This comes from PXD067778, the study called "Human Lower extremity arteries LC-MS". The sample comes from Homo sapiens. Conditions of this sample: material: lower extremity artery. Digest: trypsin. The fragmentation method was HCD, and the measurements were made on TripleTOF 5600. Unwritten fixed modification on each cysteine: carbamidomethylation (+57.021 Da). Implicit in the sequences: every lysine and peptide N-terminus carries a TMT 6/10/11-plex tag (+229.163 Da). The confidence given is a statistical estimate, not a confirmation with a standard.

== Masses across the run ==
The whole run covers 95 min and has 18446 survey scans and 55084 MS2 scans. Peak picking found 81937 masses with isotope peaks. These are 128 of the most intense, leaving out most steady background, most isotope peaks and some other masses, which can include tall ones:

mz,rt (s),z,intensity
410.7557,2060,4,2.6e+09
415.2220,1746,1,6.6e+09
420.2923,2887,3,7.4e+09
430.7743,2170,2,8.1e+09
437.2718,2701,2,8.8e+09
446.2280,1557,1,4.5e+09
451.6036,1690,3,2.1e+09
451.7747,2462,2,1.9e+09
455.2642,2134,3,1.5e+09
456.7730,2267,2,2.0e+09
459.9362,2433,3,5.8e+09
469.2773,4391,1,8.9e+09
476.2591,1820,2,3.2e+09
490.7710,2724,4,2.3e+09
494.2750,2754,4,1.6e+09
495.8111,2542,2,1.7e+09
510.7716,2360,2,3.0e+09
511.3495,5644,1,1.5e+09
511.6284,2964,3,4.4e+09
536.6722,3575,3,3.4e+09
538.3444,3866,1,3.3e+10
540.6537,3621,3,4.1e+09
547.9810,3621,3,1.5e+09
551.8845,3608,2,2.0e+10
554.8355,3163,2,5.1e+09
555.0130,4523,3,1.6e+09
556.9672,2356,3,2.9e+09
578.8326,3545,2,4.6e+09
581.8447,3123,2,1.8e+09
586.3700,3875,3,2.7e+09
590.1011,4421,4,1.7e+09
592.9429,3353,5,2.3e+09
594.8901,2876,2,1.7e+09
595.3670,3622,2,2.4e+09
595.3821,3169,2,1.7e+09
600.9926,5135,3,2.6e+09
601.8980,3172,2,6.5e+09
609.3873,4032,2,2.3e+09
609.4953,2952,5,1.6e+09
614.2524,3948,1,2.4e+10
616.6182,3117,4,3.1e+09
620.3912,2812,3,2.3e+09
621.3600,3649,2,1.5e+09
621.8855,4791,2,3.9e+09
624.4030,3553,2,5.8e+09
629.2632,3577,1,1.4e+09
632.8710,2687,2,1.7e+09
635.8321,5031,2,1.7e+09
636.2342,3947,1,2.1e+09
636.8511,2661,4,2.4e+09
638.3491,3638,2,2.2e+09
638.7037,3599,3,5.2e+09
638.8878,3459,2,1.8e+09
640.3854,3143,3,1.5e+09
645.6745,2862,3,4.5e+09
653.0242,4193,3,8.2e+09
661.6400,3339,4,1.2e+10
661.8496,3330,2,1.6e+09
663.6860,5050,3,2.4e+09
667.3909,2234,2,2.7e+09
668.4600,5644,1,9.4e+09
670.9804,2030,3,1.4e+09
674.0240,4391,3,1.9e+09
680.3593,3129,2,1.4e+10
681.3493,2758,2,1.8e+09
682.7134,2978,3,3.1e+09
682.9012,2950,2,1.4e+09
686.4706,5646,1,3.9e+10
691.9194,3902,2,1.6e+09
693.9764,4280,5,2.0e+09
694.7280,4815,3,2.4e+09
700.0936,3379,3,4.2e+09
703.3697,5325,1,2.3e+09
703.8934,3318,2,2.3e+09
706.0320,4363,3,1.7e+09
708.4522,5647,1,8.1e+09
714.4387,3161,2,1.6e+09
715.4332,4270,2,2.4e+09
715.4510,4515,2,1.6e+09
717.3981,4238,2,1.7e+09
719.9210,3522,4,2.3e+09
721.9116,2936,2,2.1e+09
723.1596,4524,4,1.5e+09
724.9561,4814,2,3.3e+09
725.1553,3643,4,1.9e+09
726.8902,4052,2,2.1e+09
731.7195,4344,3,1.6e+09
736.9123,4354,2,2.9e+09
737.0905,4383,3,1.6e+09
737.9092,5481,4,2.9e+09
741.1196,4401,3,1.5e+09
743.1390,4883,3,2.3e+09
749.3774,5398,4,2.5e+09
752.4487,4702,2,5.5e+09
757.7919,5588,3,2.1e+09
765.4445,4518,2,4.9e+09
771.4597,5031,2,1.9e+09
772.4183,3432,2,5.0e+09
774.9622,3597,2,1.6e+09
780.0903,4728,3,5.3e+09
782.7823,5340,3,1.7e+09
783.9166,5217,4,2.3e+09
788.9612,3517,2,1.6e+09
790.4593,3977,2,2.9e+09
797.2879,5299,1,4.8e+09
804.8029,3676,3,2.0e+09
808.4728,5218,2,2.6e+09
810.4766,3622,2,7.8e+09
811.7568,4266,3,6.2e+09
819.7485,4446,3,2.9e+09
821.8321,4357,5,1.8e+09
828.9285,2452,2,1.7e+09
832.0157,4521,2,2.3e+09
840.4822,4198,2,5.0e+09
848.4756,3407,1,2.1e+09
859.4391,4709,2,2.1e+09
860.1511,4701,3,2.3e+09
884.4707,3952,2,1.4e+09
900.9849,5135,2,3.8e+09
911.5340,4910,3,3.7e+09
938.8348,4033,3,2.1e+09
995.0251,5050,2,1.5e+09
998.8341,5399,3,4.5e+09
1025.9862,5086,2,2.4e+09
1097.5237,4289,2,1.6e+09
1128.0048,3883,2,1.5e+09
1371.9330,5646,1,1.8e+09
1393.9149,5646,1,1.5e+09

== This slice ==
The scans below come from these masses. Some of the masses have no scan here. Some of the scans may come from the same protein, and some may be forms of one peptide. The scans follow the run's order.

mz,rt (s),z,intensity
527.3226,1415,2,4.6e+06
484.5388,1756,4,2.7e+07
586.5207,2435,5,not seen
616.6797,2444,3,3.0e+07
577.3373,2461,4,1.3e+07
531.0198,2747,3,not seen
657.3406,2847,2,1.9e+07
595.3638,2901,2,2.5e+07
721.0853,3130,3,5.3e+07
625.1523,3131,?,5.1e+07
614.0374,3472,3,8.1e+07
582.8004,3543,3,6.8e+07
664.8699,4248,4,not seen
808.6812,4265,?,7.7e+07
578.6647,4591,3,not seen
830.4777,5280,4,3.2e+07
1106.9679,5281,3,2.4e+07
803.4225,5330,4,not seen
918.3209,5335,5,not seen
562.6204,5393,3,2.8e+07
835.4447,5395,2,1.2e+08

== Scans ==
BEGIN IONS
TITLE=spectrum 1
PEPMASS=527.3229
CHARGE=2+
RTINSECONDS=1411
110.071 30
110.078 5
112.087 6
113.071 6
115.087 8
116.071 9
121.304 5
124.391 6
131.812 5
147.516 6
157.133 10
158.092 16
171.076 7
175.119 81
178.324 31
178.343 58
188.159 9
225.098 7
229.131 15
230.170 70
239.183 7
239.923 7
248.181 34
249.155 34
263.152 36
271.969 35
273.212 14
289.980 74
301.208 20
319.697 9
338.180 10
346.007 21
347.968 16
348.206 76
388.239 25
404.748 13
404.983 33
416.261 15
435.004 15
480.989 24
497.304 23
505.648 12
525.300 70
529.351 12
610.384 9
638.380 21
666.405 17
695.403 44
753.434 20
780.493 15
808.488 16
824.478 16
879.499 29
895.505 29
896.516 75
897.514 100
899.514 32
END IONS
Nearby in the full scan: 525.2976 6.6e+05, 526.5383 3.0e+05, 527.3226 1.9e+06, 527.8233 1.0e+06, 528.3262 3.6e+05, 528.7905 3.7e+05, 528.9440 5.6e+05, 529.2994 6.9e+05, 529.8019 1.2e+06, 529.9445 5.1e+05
Peptide matches:
1. ASHLGLAR	firm
Source protein: Complement C3 (C3, P01024)
Explained peaks: 110.071 immonium H | 112.087 immonium R-NH3 | 158.092 y1-NH3 | 175.119 y1 | 229.131 y2-NH3 | 230.170 tag ion | 273.212 a1 | 301.208 b1 | 319.697 b4²⁺ | 338.180 internal SHL | 348.206 b5²⁺ | 388.239 b2 | 404.748 b6²⁺ | 416.261 y4 | 497.304 a3 | 525.300 b3 | 529.351 y5 | 610.384 a4 | 638.380 b4 | 666.405 y6 | 695.403 b5 | 753.434 y7 | 780.493 a6 | 808.488 b6

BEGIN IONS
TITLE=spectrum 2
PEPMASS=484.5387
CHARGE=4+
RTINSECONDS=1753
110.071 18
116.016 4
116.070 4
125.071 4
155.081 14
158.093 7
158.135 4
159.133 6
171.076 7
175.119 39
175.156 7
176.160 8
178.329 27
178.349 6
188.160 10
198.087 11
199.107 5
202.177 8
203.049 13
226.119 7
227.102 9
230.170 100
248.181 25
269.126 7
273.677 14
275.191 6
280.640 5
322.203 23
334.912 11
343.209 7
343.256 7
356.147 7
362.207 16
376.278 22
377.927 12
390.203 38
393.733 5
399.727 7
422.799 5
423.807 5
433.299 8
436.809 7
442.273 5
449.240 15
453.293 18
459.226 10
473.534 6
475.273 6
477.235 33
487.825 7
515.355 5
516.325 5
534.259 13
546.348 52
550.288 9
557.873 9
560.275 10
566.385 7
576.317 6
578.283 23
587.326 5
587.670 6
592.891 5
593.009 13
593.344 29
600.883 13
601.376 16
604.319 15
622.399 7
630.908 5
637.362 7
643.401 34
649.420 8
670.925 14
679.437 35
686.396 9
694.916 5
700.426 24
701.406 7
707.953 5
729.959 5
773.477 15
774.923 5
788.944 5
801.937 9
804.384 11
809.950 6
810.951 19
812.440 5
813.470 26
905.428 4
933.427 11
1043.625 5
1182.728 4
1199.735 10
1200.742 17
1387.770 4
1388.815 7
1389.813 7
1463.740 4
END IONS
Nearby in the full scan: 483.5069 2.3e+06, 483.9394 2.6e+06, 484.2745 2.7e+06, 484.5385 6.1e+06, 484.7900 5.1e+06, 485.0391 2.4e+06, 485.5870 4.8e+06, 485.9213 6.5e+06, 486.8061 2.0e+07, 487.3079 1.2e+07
Peptide matches:
1. CSTPEEIKKR	firm
Source protein: Destrin (DSTN, P60981)
Explained peaks: 158.093 y1-NH3 | 175.119 y1 | 230.170 tag ion | 334.912 y4³⁺ | 356.147 internal PEE | 362.207 a1 | 377.927 y5³⁺ | 390.203 b1 | 436.809 y3-NH3²⁺ | 449.240 a2 | 453.293 y7³⁺ | 459.226 b2-H2O | 477.235 b2 | 515.355 y2-NH3 | 550.288 a3 | 557.873 y5-NH3²⁺ | 560.275 b3-H2O | 566.385 y5²⁺ | 578.283 b3 | 622.399 y6-NH3²⁺ | 630.908 y6²⁺ | 670.925 y7-NH3²⁺ | 679.437 y7²⁺ | 729.959 y8²⁺ | 773.477 y9²⁺ | 804.384 b5 | 905.428 a6 | 933.427 b6

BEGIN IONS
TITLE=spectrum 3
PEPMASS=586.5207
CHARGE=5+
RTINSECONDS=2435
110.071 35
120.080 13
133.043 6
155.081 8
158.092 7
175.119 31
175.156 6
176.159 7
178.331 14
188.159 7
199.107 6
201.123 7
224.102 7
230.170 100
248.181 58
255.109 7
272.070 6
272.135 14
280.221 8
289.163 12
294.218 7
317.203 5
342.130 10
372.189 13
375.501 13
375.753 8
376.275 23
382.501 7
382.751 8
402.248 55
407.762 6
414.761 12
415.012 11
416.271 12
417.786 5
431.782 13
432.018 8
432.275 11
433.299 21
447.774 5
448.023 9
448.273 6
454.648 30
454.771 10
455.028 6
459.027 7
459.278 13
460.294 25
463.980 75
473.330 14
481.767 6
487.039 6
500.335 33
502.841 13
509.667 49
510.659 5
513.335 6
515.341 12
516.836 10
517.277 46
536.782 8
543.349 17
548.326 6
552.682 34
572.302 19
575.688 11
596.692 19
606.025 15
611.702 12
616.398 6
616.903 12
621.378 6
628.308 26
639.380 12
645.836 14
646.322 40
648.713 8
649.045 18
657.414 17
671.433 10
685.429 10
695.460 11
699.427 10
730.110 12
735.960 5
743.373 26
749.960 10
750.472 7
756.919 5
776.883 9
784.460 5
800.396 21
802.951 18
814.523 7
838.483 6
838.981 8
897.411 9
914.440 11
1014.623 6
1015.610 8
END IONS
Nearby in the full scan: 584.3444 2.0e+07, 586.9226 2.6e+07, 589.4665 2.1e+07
Peptide matches:
1. KFQGIKHECQANGPEDLNR	firm
Source protein: Destrin (DSTN, P60981)
Explained peaks: 110.071 immonium H | 120.080 immonium F | 133.043 immonium C(cam) | 155.081 internal GP | 158.092 y1-NH3 | 175.119 y1 | 230.170 tag ion | 272.135 y2-NH3 | 289.163 y2 | 294.218 b1²⁺ | 342.130 internal PED | 372.189 y6²⁺ | 402.248 y3 | 431.782 b3²⁺ | 460.294 b4²⁺ | 463.980 b6³⁺ | 509.667 b7³⁺ | 516.836 b5²⁺ | 517.277 y4 | 552.682 b8³⁺ | 606.025 b9³⁺ | 628.308 y5-H2O | 646.322 y5 | 648.713 b10³⁺ | 695.460 b6²⁺ | 743.373 y6 | 800.396 y7 | 897.411 y8-NH3 | 914.440 y8

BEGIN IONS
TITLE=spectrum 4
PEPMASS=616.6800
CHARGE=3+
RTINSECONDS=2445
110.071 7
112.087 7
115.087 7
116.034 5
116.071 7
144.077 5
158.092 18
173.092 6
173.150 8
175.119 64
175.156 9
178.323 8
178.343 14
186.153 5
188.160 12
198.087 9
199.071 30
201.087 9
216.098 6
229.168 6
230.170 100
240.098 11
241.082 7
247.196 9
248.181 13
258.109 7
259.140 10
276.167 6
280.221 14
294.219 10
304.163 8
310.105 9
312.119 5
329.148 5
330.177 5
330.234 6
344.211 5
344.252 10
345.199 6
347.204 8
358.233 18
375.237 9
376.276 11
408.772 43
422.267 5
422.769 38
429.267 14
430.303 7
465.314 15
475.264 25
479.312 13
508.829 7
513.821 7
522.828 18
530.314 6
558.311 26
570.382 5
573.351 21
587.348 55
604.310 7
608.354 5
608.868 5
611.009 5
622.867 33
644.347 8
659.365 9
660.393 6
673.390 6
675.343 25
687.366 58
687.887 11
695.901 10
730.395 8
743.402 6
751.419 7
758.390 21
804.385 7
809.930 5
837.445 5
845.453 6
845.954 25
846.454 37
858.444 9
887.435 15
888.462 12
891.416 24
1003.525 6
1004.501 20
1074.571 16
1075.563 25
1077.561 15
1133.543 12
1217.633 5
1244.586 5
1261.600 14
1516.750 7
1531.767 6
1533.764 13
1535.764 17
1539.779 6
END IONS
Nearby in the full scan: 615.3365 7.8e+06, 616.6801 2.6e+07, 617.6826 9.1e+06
Peptide matches:
1. KQELSEAEQATR	firm
Source protein: Complement C3 (C3, P01024)
Explained peaks: 112.087 immonium R-NH3 | 158.092 y1-NH3 | 175.119 y1 | 230.170 tag ion | 259.140 y2-NH3 | 276.167 y2 | 294.219 b1²⁺ | 329.148 internal AEQ | 330.177 y3-NH3 | 347.204 y3 | 422.769 b3²⁺ | 475.264 y4 | 479.312 b4²⁺ | 513.821 b5-H2O²⁺ | 522.828 b5²⁺ | 587.348 b6²⁺ | 604.310 y5 | 611.009 precursor-NH3³⁺ | 622.867 b7²⁺ | 675.343 y6 | 751.419 b9²⁺ | 804.385 y7 | 891.416 y8 | 1004.501 y9 | 1133.543 y10 | 1244.586 y11-NH3 | 1261.600 y11

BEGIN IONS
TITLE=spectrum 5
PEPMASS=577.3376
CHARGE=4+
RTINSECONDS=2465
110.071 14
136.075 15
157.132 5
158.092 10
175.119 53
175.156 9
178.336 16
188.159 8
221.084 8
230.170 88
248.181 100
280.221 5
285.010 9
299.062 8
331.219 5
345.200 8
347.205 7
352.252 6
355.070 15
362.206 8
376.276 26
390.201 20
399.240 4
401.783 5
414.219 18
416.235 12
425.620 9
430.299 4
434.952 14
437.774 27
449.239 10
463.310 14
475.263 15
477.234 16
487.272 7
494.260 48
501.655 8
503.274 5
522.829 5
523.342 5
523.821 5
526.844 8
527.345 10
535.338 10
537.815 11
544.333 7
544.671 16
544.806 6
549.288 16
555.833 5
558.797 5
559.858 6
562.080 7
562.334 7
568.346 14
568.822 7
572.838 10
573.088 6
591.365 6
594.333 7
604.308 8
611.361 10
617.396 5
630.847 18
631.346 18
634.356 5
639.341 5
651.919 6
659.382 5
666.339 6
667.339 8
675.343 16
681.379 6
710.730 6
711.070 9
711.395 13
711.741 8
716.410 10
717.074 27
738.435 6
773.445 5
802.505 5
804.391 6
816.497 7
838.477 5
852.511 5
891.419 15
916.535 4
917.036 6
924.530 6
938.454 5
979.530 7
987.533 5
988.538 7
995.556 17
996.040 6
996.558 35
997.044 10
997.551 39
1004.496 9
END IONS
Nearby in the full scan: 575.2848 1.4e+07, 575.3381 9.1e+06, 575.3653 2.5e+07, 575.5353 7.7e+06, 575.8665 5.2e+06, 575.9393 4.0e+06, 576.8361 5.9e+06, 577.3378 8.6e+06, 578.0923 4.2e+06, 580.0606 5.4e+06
Compared with scan 4, this peptide measures about 458.30 Da heavier. Shared peaks include scan 4's y1, y3, y4, y5, y6, y7, y8 and y9. Moved by the same mass, divided by the ion's charge: that scan's b3²⁺ to 651.919 (b5²⁺ here), b6²⁺ to 816.497 (b8²⁺ here).
Peptide matches:
1. TKKQELSEAEQATR	firm
Source protein: Complement C3 (C3, P01024)
Explained peaks: 158.092 y1-NH3 | 175.119 y1 | 230.170 tag ion | 331.219 b1 | 347.205 y3 | 434.952 b5³⁺ | 475.263 y4 | 501.655 b7³⁺ | 544.671 b8³⁺ | 568.346 b9³⁺ | 572.838 precursor-H2O⁴⁺ | 573.088 precursor-NH3⁴⁺ | 604.308 y5 | 611.361 b10³⁺ | 651.919 b5²⁺ | 659.382 y13³⁺ | 675.343 y6 | 804.391 y7 | 816.497 b8²⁺ | 891.419 y8 | 916.535 b10²⁺ | 917.036 b10²⁺+i | 1004.496 y9

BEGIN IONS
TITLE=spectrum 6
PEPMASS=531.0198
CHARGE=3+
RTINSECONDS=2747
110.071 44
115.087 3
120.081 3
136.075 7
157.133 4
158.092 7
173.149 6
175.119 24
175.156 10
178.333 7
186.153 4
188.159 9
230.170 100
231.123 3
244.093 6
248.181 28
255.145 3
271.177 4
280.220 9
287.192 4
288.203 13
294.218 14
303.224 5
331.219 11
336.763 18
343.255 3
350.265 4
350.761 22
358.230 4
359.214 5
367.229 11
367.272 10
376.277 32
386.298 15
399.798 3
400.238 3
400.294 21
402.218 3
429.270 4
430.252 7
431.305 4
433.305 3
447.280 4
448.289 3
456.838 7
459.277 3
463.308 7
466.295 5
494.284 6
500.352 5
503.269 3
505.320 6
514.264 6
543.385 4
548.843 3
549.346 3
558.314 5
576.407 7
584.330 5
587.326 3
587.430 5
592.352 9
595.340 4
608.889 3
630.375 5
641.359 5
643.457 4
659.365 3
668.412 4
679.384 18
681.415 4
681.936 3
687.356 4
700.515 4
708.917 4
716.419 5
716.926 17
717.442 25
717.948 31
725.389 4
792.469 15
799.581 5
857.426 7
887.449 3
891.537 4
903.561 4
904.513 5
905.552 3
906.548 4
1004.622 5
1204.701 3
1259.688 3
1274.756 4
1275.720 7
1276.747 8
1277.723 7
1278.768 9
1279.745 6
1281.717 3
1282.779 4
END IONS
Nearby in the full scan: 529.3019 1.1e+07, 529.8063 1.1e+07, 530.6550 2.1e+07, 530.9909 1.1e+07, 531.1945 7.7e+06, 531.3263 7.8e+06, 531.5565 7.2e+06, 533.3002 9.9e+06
Peptide matches:
1. KLVLSSEK	firm
Source protein: Complement C3 (C3, P01024) (or a close relative)
Explained peaks: 230.170 tag ion | 294.218 b1²⁺ | 350.761 b2²⁺ | 376.277 y1 | 400.294 b3²⁺ | 456.838 b4²⁺ | 500.352 b5²⁺ | 505.320 y2 | 587.430 b1 | 592.352 y3 | 679.384 y4 | 700.515 b2 | 792.469 y5 | 799.581 b3 | 891.537 y6 | 1004.622 y7

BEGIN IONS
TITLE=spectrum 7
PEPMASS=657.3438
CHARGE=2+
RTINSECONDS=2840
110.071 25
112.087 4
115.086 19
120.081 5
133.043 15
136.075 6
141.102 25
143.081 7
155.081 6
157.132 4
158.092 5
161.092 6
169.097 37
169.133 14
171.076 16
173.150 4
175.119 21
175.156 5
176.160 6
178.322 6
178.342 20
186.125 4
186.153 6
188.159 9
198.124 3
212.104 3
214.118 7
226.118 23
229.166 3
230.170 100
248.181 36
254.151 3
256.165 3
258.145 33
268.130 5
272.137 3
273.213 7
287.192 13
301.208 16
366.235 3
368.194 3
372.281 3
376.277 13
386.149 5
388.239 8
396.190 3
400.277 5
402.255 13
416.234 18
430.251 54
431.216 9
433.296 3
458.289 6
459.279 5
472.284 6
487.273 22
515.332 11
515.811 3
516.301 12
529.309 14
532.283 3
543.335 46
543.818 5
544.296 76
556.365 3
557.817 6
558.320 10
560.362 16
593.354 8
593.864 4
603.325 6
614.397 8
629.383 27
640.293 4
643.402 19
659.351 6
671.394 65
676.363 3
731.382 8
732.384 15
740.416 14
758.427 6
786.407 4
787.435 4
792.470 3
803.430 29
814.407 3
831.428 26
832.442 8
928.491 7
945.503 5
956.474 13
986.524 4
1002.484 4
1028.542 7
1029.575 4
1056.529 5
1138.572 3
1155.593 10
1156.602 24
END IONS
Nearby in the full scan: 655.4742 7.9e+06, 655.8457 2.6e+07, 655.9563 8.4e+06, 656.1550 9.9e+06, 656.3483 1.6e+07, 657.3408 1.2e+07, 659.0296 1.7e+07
Peptide matches:
1. AELQCPQPAA	good
Source protein: Complement C3 (C3, P01024)
Explained peaks: 133.043 immonium C(cam) | 143.081 y2-H2O | 161.092 y2 | 230.170 tag ion | 258.145 y3 | 273.213 a1 | 301.208 b1 | 368.194 y4-H2O | 386.149 internal QCP | 402.255 a2 | 430.251 b2 | 543.335 b3 | 643.402 a4 | 671.394 b4 | 803.430 a5 | 814.407 b5-NH3 | 831.428 b5 | 1028.542 a7 | 1056.529 b7

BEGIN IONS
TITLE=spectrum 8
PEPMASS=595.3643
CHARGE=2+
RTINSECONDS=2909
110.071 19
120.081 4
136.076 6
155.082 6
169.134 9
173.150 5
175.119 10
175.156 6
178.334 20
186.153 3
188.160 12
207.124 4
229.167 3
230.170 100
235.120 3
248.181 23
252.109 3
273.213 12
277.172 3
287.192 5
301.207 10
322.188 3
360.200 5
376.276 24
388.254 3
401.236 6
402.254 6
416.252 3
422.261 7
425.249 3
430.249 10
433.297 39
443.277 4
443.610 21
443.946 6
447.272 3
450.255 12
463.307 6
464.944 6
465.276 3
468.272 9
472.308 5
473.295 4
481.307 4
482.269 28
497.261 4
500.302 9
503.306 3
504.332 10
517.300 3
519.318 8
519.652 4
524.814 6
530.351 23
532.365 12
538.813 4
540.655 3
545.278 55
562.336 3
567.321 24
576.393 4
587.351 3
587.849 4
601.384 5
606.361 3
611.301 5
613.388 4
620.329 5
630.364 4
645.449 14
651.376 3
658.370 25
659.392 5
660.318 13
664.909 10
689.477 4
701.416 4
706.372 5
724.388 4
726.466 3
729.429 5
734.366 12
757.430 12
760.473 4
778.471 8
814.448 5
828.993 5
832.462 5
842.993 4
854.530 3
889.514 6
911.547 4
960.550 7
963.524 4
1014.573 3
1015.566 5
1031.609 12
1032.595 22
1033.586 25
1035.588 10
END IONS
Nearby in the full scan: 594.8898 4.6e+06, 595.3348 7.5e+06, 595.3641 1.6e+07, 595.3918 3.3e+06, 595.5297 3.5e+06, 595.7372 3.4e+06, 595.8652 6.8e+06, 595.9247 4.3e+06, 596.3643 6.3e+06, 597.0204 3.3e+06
Peptide matches:
1. AEDLVGK	firm
Source protein: Complement C3 (C3, P01024) (or a close relative)
Explained peaks: 230.170 tag ion | 273.213 a1 | 301.207 b1 | 376.276 y1 | 402.254 a2 | 430.249 b2 | 433.297 y2 | 532.365 y3 | 545.278 b3 | 645.449 y4 | 729.429 a5 | 757.430 b5 | 760.473 y5 | 814.448 b6 | 889.514 y6

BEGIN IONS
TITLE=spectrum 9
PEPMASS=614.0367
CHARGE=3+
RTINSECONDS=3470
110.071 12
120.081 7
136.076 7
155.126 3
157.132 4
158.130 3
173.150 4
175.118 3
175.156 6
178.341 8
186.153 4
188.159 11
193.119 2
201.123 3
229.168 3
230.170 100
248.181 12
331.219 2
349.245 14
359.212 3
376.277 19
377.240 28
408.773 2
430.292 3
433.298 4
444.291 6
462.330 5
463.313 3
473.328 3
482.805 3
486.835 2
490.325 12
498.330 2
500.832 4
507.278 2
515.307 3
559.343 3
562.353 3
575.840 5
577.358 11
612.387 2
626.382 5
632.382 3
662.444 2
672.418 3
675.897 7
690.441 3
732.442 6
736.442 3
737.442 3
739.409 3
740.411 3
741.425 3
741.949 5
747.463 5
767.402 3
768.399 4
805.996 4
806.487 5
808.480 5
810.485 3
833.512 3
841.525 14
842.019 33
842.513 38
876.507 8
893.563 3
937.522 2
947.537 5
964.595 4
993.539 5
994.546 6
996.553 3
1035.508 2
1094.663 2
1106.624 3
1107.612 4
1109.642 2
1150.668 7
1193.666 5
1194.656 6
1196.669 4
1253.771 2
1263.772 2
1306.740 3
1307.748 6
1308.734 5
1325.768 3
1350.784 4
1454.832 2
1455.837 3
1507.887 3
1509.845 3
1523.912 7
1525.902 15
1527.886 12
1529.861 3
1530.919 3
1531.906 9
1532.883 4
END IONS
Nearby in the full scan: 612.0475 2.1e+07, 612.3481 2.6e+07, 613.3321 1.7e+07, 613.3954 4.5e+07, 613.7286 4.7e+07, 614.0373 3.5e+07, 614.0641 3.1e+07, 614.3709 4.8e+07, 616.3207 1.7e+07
Peptide matches:
1. FISLGEACKK	firm
Source protein: Complement C3 (C3, P01024)
Explained peaks: 120.081 immonium F | 230.170 tag ion | 349.245 a1 | 376.277 y1 | 377.240 b1 | 462.330 a2 | 482.805 y4²⁺ | 490.325 b2 | 559.343 b3-H2O | 575.840 y6²⁺ | 577.358 b3 | 632.382 y7²⁺ | 662.444 a4 | 675.897 y8²⁺ | 690.441 b4 | 732.442 y9²⁺ | 747.463 b5 | 876.507 b6 | 893.563 y3 | 947.537 b7 | 964.595 y4 | 1150.668 y6 | 1350.784 y8

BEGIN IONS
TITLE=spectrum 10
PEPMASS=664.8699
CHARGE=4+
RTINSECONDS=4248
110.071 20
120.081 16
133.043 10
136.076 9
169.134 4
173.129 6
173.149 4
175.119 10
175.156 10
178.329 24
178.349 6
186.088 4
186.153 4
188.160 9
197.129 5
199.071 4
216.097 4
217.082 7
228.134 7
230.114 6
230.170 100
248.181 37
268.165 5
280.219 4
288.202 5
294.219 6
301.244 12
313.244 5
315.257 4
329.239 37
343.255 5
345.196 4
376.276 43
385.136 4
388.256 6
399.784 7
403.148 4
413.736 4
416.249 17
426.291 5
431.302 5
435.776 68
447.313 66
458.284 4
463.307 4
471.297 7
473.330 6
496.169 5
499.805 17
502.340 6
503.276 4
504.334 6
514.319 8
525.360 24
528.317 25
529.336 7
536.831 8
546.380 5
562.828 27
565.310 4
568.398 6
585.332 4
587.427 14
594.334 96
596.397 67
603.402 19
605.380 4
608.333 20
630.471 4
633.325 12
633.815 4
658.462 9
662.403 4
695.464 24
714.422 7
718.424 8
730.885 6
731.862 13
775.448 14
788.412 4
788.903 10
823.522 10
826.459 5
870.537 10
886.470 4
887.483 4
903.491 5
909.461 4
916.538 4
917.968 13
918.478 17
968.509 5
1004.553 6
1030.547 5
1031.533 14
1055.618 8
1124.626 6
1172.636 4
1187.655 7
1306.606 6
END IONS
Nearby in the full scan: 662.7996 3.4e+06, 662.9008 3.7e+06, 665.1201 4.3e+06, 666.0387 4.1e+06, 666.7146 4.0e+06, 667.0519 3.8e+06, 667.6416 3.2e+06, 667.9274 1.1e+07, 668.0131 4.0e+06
Peptide matches:
1. VPVAVQGEDTVQSLTQGDGVAK	firm
Source protein: Complement C3 (C3, P01024)
Explained peaks: 228.134 internal GVA | 230.170 tag ion | 268.165 internal PVA | 301.244 a1 | 329.239 b1 | 376.276 y1 | 403.148 internal GEDT | 426.291 b2 | 447.313 y2 | 525.360 b3 | 546.380 y3 | 568.398 a4 | 594.334 y10-NH3²⁺ | 596.397 b4 | 603.402 y4 | 695.464 b5 | 718.424 y5 | 775.448 y6 | 823.522 b6 | 1004.553 y8 | 1124.626 b9 | 1187.655 y10-NH3

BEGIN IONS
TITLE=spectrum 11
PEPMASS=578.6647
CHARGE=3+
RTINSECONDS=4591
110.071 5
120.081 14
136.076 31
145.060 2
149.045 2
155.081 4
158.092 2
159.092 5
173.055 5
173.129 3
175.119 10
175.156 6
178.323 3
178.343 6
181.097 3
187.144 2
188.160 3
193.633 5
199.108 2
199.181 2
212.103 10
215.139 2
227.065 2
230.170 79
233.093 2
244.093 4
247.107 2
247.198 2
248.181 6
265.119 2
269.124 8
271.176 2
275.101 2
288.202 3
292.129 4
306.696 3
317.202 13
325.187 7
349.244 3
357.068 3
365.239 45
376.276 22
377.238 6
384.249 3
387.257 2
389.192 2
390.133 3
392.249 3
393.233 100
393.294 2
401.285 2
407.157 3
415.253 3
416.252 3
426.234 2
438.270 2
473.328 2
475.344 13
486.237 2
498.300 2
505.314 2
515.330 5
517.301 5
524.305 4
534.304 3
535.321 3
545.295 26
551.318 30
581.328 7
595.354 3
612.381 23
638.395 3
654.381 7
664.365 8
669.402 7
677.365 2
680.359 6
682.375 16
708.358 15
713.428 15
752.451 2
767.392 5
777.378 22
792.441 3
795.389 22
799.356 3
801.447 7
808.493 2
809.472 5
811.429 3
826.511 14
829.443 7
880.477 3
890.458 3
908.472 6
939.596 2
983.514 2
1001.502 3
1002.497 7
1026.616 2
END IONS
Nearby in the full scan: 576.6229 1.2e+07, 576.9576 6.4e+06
Peptide matches:
1. SPMYSIITPNILR	firm
Source protein: Complement C3 (C3, P01024)
Explained peaks: 136.076 immonium Y | 158.092 y1-NH3 | 175.119 y1 | 230.170 tag ion | 271.176 y2-NH3 | 288.202 y2 | 306.696 y5²⁺ | 317.202 b1 | 325.187 internal PNI | 401.285 y3 | 415.253 internal SIIT | 426.234 internal ITPN | 438.270 internal PNIL | 498.300 y4-NH3 | 515.330 y4 | 517.301 a3 | 545.295 b3 | 595.354 y10²⁺ | 612.381 y5 | 680.359 a4 | 708.358 b4 | 713.428 y6 | 767.392 a5 | 777.378 b5-H2O | 795.389 b5 | 808.493 y7-H2O | 826.511 y7 | 880.477 a6 | 890.458 b6-H2O | 908.472 b6 | 939.596 y8

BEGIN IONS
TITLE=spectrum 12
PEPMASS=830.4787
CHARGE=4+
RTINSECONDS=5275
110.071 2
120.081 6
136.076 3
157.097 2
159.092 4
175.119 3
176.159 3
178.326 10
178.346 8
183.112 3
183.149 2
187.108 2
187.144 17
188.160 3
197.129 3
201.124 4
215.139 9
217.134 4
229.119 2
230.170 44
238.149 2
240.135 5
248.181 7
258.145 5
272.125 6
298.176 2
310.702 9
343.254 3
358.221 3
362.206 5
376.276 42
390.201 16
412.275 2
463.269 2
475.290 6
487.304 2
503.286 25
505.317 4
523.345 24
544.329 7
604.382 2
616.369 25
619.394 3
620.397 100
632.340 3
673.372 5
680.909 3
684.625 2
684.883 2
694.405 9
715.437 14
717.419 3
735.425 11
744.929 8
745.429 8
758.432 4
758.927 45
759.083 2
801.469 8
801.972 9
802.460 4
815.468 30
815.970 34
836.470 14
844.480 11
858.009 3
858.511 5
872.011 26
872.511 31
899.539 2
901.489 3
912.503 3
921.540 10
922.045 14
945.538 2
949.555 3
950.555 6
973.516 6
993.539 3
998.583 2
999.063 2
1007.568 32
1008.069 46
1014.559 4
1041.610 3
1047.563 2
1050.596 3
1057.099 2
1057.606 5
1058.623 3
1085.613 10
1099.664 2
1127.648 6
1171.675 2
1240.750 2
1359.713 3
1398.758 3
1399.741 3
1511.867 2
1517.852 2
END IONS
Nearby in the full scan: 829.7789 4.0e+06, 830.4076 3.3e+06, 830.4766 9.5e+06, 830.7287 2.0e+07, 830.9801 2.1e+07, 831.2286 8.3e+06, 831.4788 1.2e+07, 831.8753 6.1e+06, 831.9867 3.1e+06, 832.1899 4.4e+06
Peptide matches:
1. CIIVEEGKEILVGDVGVTITDPFK	firm
Source protein: Destrin (DSTN, P60981)
Explained peaks: 120.081 immonium F | 157.097 internal VG | 183.112 internal VT-H2O | 187.144 internal TI-CO | 197.129 internal TI-H2O | 201.124 internal VT | 215.139 internal TI | 229.119 internal VE | 230.170 tag ion | 240.135 internal GVT-H2O | 258.145 internal GVT | 272.125 internal VGD | 310.702 y3²⁺ | 362.206 a1 | 376.276 y1 | 390.201 b1 | 487.304 internal KE | 503.286 b2 | 523.345 y2 | 544.329 internal EGK | 616.369 b3 | 620.397 y3 | 673.372 internal EEGK | 694.405 b8²⁺ | 715.437 b4 | 717.419 y4-H2O | 735.425 y4 | 758.927 b9²⁺ | 815.468 b10²⁺ | 815.970 b10²⁺+i | 836.470 y5 | 844.480 b5 | 872.011 b11²⁺ | 872.511 b11²⁺+i | 921.540 b12²⁺ | 922.045 b12²⁺+i | 949.555 y6 | 973.516 b6 | 999.063 b14-NH3²⁺ | 1007.568 b14²⁺ | 1008.069 b14²⁺+i | 1050.596 y7 | 1057.099 b15²⁺ | 1057.606 b15²⁺+i | 1085.613 b16²⁺

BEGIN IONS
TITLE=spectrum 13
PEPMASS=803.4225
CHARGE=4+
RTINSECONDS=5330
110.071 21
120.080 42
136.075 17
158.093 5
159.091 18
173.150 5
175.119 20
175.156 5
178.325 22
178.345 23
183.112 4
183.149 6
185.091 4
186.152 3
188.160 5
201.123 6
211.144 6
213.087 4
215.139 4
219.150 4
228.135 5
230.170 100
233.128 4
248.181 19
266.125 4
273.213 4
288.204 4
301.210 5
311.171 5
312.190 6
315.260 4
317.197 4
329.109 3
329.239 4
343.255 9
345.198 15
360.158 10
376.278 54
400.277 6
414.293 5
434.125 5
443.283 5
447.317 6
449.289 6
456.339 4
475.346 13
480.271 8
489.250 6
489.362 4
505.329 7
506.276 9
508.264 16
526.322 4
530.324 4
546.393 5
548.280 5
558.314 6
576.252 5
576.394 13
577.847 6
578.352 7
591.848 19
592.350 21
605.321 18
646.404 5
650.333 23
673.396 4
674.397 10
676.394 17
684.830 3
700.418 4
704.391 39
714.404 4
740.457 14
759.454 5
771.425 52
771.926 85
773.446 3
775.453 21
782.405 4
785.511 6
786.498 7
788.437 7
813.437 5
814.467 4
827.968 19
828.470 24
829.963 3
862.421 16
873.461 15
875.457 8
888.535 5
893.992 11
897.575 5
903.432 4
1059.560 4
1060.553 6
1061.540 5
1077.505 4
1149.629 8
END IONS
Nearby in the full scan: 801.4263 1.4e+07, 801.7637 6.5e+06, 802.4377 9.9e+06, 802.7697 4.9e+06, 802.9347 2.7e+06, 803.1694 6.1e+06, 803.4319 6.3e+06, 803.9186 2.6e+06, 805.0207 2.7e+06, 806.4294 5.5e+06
Peptide matches:
1. YFKPGMPFDLMVFVTNPDGSPAYR with an M+3 precursor	good
Source protein: Complement C3 (C3, P01024)
Explained peaks: 120.080 immonium F | 136.075 immonium Y | 158.093 y1-NH3 | 175.119 y1 | 360.158 internal PFD | 449.289 b3²⁺ | 489.250 y4-NH3 | 506.276 y4 | 526.322 b5²⁺ | 591.848 b6²⁺ | 592.350 b6²⁺+i | 650.333 y6 | 771.425 b9²⁺ | 771.926 b9²⁺+i | 827.968 b10²⁺ | 828.470 b10²⁺+i | 862.421 y8 | 897.575 b3 | 1077.505 y10

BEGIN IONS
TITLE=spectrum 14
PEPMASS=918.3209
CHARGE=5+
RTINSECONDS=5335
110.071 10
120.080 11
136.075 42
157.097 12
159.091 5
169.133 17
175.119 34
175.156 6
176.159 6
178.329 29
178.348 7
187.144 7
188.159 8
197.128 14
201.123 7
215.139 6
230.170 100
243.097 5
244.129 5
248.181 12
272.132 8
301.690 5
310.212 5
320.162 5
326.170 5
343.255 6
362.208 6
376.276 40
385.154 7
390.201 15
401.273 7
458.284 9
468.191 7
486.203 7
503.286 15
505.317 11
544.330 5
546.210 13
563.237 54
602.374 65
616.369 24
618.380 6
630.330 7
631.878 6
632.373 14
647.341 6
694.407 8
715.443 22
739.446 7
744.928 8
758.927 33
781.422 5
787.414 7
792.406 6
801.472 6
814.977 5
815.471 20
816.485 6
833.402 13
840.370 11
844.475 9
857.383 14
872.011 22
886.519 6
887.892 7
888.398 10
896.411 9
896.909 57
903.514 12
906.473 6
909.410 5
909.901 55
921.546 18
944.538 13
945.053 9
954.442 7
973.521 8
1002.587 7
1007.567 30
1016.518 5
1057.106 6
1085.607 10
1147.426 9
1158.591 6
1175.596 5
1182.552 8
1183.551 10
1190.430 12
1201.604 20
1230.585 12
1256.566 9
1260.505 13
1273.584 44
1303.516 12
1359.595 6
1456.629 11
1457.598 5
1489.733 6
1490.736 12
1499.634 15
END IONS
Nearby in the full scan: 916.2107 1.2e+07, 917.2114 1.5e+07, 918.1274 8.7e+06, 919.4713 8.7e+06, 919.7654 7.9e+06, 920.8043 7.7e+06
Peptide matches:
1. CIIVEEGKEILVGDVGVTITDPFKHFVGMLPEK with an M+1 precursor	firm
Source protein: Destrin (DSTN, P60981)
Explained peaks: 110.071 immonium H | 120.080 immonium F | 230.170 tag ion | 301.690 y3²⁺ | 362.208 a1 | 376.276 y1 | 390.201 b1 | 503.286 b2 | 505.317 y2 | 544.330 internal EGK | 602.374 y3 | 616.369 b3 | 694.407 b8²⁺ | 715.443 b4 | 739.446 internal PFKH | 758.927 b9²⁺ | 815.471 b10²⁺ | 816.485 a5 | 844.475 b5 | 872.011 b11²⁺ | 886.519 internal PFKHF | 903.514 y6 | 921.546 b12²⁺ | 944.538 y12²⁺ | 973.521 b6 | 1002.587 y7 | 1007.567 b14²⁺ | 1057.106 b15²⁺ | 1085.607 b16²⁺

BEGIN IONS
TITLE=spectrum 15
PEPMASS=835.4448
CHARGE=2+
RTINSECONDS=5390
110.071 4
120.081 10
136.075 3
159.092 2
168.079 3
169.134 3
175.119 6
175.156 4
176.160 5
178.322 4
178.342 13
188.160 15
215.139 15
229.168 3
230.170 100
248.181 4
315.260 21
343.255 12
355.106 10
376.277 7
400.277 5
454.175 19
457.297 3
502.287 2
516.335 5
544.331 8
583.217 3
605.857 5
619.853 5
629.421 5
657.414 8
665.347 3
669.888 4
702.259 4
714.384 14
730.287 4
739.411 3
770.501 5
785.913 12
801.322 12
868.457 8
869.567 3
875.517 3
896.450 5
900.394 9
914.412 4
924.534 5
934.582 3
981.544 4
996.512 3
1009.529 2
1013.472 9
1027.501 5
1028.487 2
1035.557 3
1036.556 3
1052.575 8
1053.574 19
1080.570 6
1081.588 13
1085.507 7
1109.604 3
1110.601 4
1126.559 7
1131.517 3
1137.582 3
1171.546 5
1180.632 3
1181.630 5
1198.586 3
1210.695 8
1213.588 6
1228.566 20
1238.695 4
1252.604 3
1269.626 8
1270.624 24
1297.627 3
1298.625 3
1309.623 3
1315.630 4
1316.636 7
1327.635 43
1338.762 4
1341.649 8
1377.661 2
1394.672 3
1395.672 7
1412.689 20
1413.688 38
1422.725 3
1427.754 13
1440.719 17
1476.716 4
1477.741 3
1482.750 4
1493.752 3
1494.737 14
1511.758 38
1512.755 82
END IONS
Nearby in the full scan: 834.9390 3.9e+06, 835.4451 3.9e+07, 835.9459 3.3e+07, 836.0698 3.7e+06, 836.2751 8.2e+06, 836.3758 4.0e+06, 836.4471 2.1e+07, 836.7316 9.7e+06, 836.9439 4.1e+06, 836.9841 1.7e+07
Peptide matches:
1. LGGSLIVAFEGCPV plus a sodium ion in place of a proton (+21.982 Da), site not determined	good
Source protein: Destrin (DSTN, P60981)
Explained peaks: 120.081 immonium F | 215.139 y2 | 230.170 tag ion | 315.260 a1 | 343.255 b1 | 400.277 b2 | 457.297 b3 | 516.335 a4 | 544.331 b4 | 583.217 y5 | 629.421 a5 | 657.414 b5 | 730.287 y6 | 770.501 b6 | 801.322 y7 | 869.567 b7 | 900.394 y8 | 1013.472 y9 | 1126.559 y10 | 1210.695 a10 | 1213.588 y11 | 1238.695 b10 | 1252.604 y12-H2O | 1270.624 y12 | 1309.623 y13-H2O | 1327.635 y13

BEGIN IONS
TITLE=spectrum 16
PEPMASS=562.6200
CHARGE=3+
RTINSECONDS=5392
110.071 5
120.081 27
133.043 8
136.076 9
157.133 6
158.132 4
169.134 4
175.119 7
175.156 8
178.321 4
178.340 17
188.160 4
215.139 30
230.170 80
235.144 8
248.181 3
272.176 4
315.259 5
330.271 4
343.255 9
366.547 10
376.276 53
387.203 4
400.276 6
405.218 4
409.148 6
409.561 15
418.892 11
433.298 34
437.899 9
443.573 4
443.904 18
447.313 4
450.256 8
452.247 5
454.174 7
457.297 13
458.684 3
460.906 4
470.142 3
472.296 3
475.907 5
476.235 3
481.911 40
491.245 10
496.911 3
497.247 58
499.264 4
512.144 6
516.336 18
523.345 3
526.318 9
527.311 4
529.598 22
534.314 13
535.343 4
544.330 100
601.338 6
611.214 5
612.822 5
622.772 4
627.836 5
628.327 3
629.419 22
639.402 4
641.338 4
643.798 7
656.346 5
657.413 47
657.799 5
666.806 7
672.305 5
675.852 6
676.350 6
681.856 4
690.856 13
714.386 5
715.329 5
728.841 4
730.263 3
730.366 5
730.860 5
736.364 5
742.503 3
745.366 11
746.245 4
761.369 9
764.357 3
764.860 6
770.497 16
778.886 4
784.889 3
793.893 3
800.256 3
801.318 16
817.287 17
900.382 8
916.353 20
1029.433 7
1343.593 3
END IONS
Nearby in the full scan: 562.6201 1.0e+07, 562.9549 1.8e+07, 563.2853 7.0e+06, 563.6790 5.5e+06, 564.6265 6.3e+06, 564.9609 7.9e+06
Against scan 15, the neutral mass is about 15.96 Da heavier. Shared peaks include that scan's b1, b2, b3, b4, b5, b6 and y2. Moved by the same mass: that scan's y6 to 746.245, y7 to 817.287, y8 to 916.353, y9 to 1029.433, y13 to 1343.593.
Peptide matches:
1. LGGSLIVAFEGCPV plus a calcium ion in place of two protons (+37.947 Da), site not determined	good
Source protein: Destrin (DSTN, P60981)
Explained peaks: 120.081 immonium F | 133.043 immonium C(cam) | 215.139 y2 | 230.170 tag ion | 315.259 a1 | 343.255 b1 | 400.276 b2 | 457.297 b3 | 516.336 a4 | 526.318 b4-H2O | 544.330 b4 | 629.419 a5 | 639.402 b5-H2O | 657.413 b5 | 742.503 a6 | 746.245 y6 | 770.497 b6 | 817.287 y7 | 916.353 y8 | 1029.433 y9 | 1343.593 y13

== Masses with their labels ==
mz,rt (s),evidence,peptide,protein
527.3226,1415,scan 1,ASHLGLAR,C3
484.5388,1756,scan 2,CSTPEEIKKR,DSTN
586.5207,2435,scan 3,KFQGIKHECQANGPEDLNR,DSTN
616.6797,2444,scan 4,KQELSEAEQATR,C3
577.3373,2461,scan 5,TKKQELSEAEQATR,C3
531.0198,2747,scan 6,KLVLSSEK,C3 (or a close relative)
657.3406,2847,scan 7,AELQCPQPAA,C3
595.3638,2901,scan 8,AEDLVGK,C3 (or a close relative)
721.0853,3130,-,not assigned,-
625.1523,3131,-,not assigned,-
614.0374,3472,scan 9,FISLGEACKK,C3
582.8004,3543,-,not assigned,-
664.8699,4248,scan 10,VPVAVQGEDTVQSLTQGDGVAK,C3
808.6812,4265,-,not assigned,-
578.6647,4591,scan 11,SPMYSIITPNILR,C3
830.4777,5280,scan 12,CIIVEEGKEILVGDVGVTITDPFK,DSTN
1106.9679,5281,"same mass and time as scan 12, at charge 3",CIIVEEGKEILVGDVGVTITDPFK,DSTN
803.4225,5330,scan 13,YFKPGMPFDLMVFVTNPDGSPAYR with an M+3 precursor,C3
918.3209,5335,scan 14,CIIVEEGKEILVGDVGVTITDPFKHFVGMLPEK with an M+1 precursor,DSTN
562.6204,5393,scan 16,"LGGSLIVAFEGCPV and a calcium ion in place of two protons (+37.947 Da), position not fixed by the fragments",DSTN
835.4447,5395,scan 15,"LGGSLIVAFEGCPV plus a sodium ion in place of a proton (+21.982 Da), site not determined",DSTN

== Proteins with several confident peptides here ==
- Scans 1, 4, 5, 6, 7, 8, 9, 10, 11 and 13: 10 peptides of Complement C3 (C3, P01024). These scans cover residues 23-35, 66-73, 316-322, 363-408, 426-439, 658-667, 713-722 and 741-748 of its 1663 residues. 2 of the peptides could also come from a close relative.
- Scans 2, 3, 12, 14, 15 and 16: 5 peptides of Destrin (DSTN, P60981). These scans cover residues 23-32, 46-78, 127-145 and 152-165 of its 165 residues.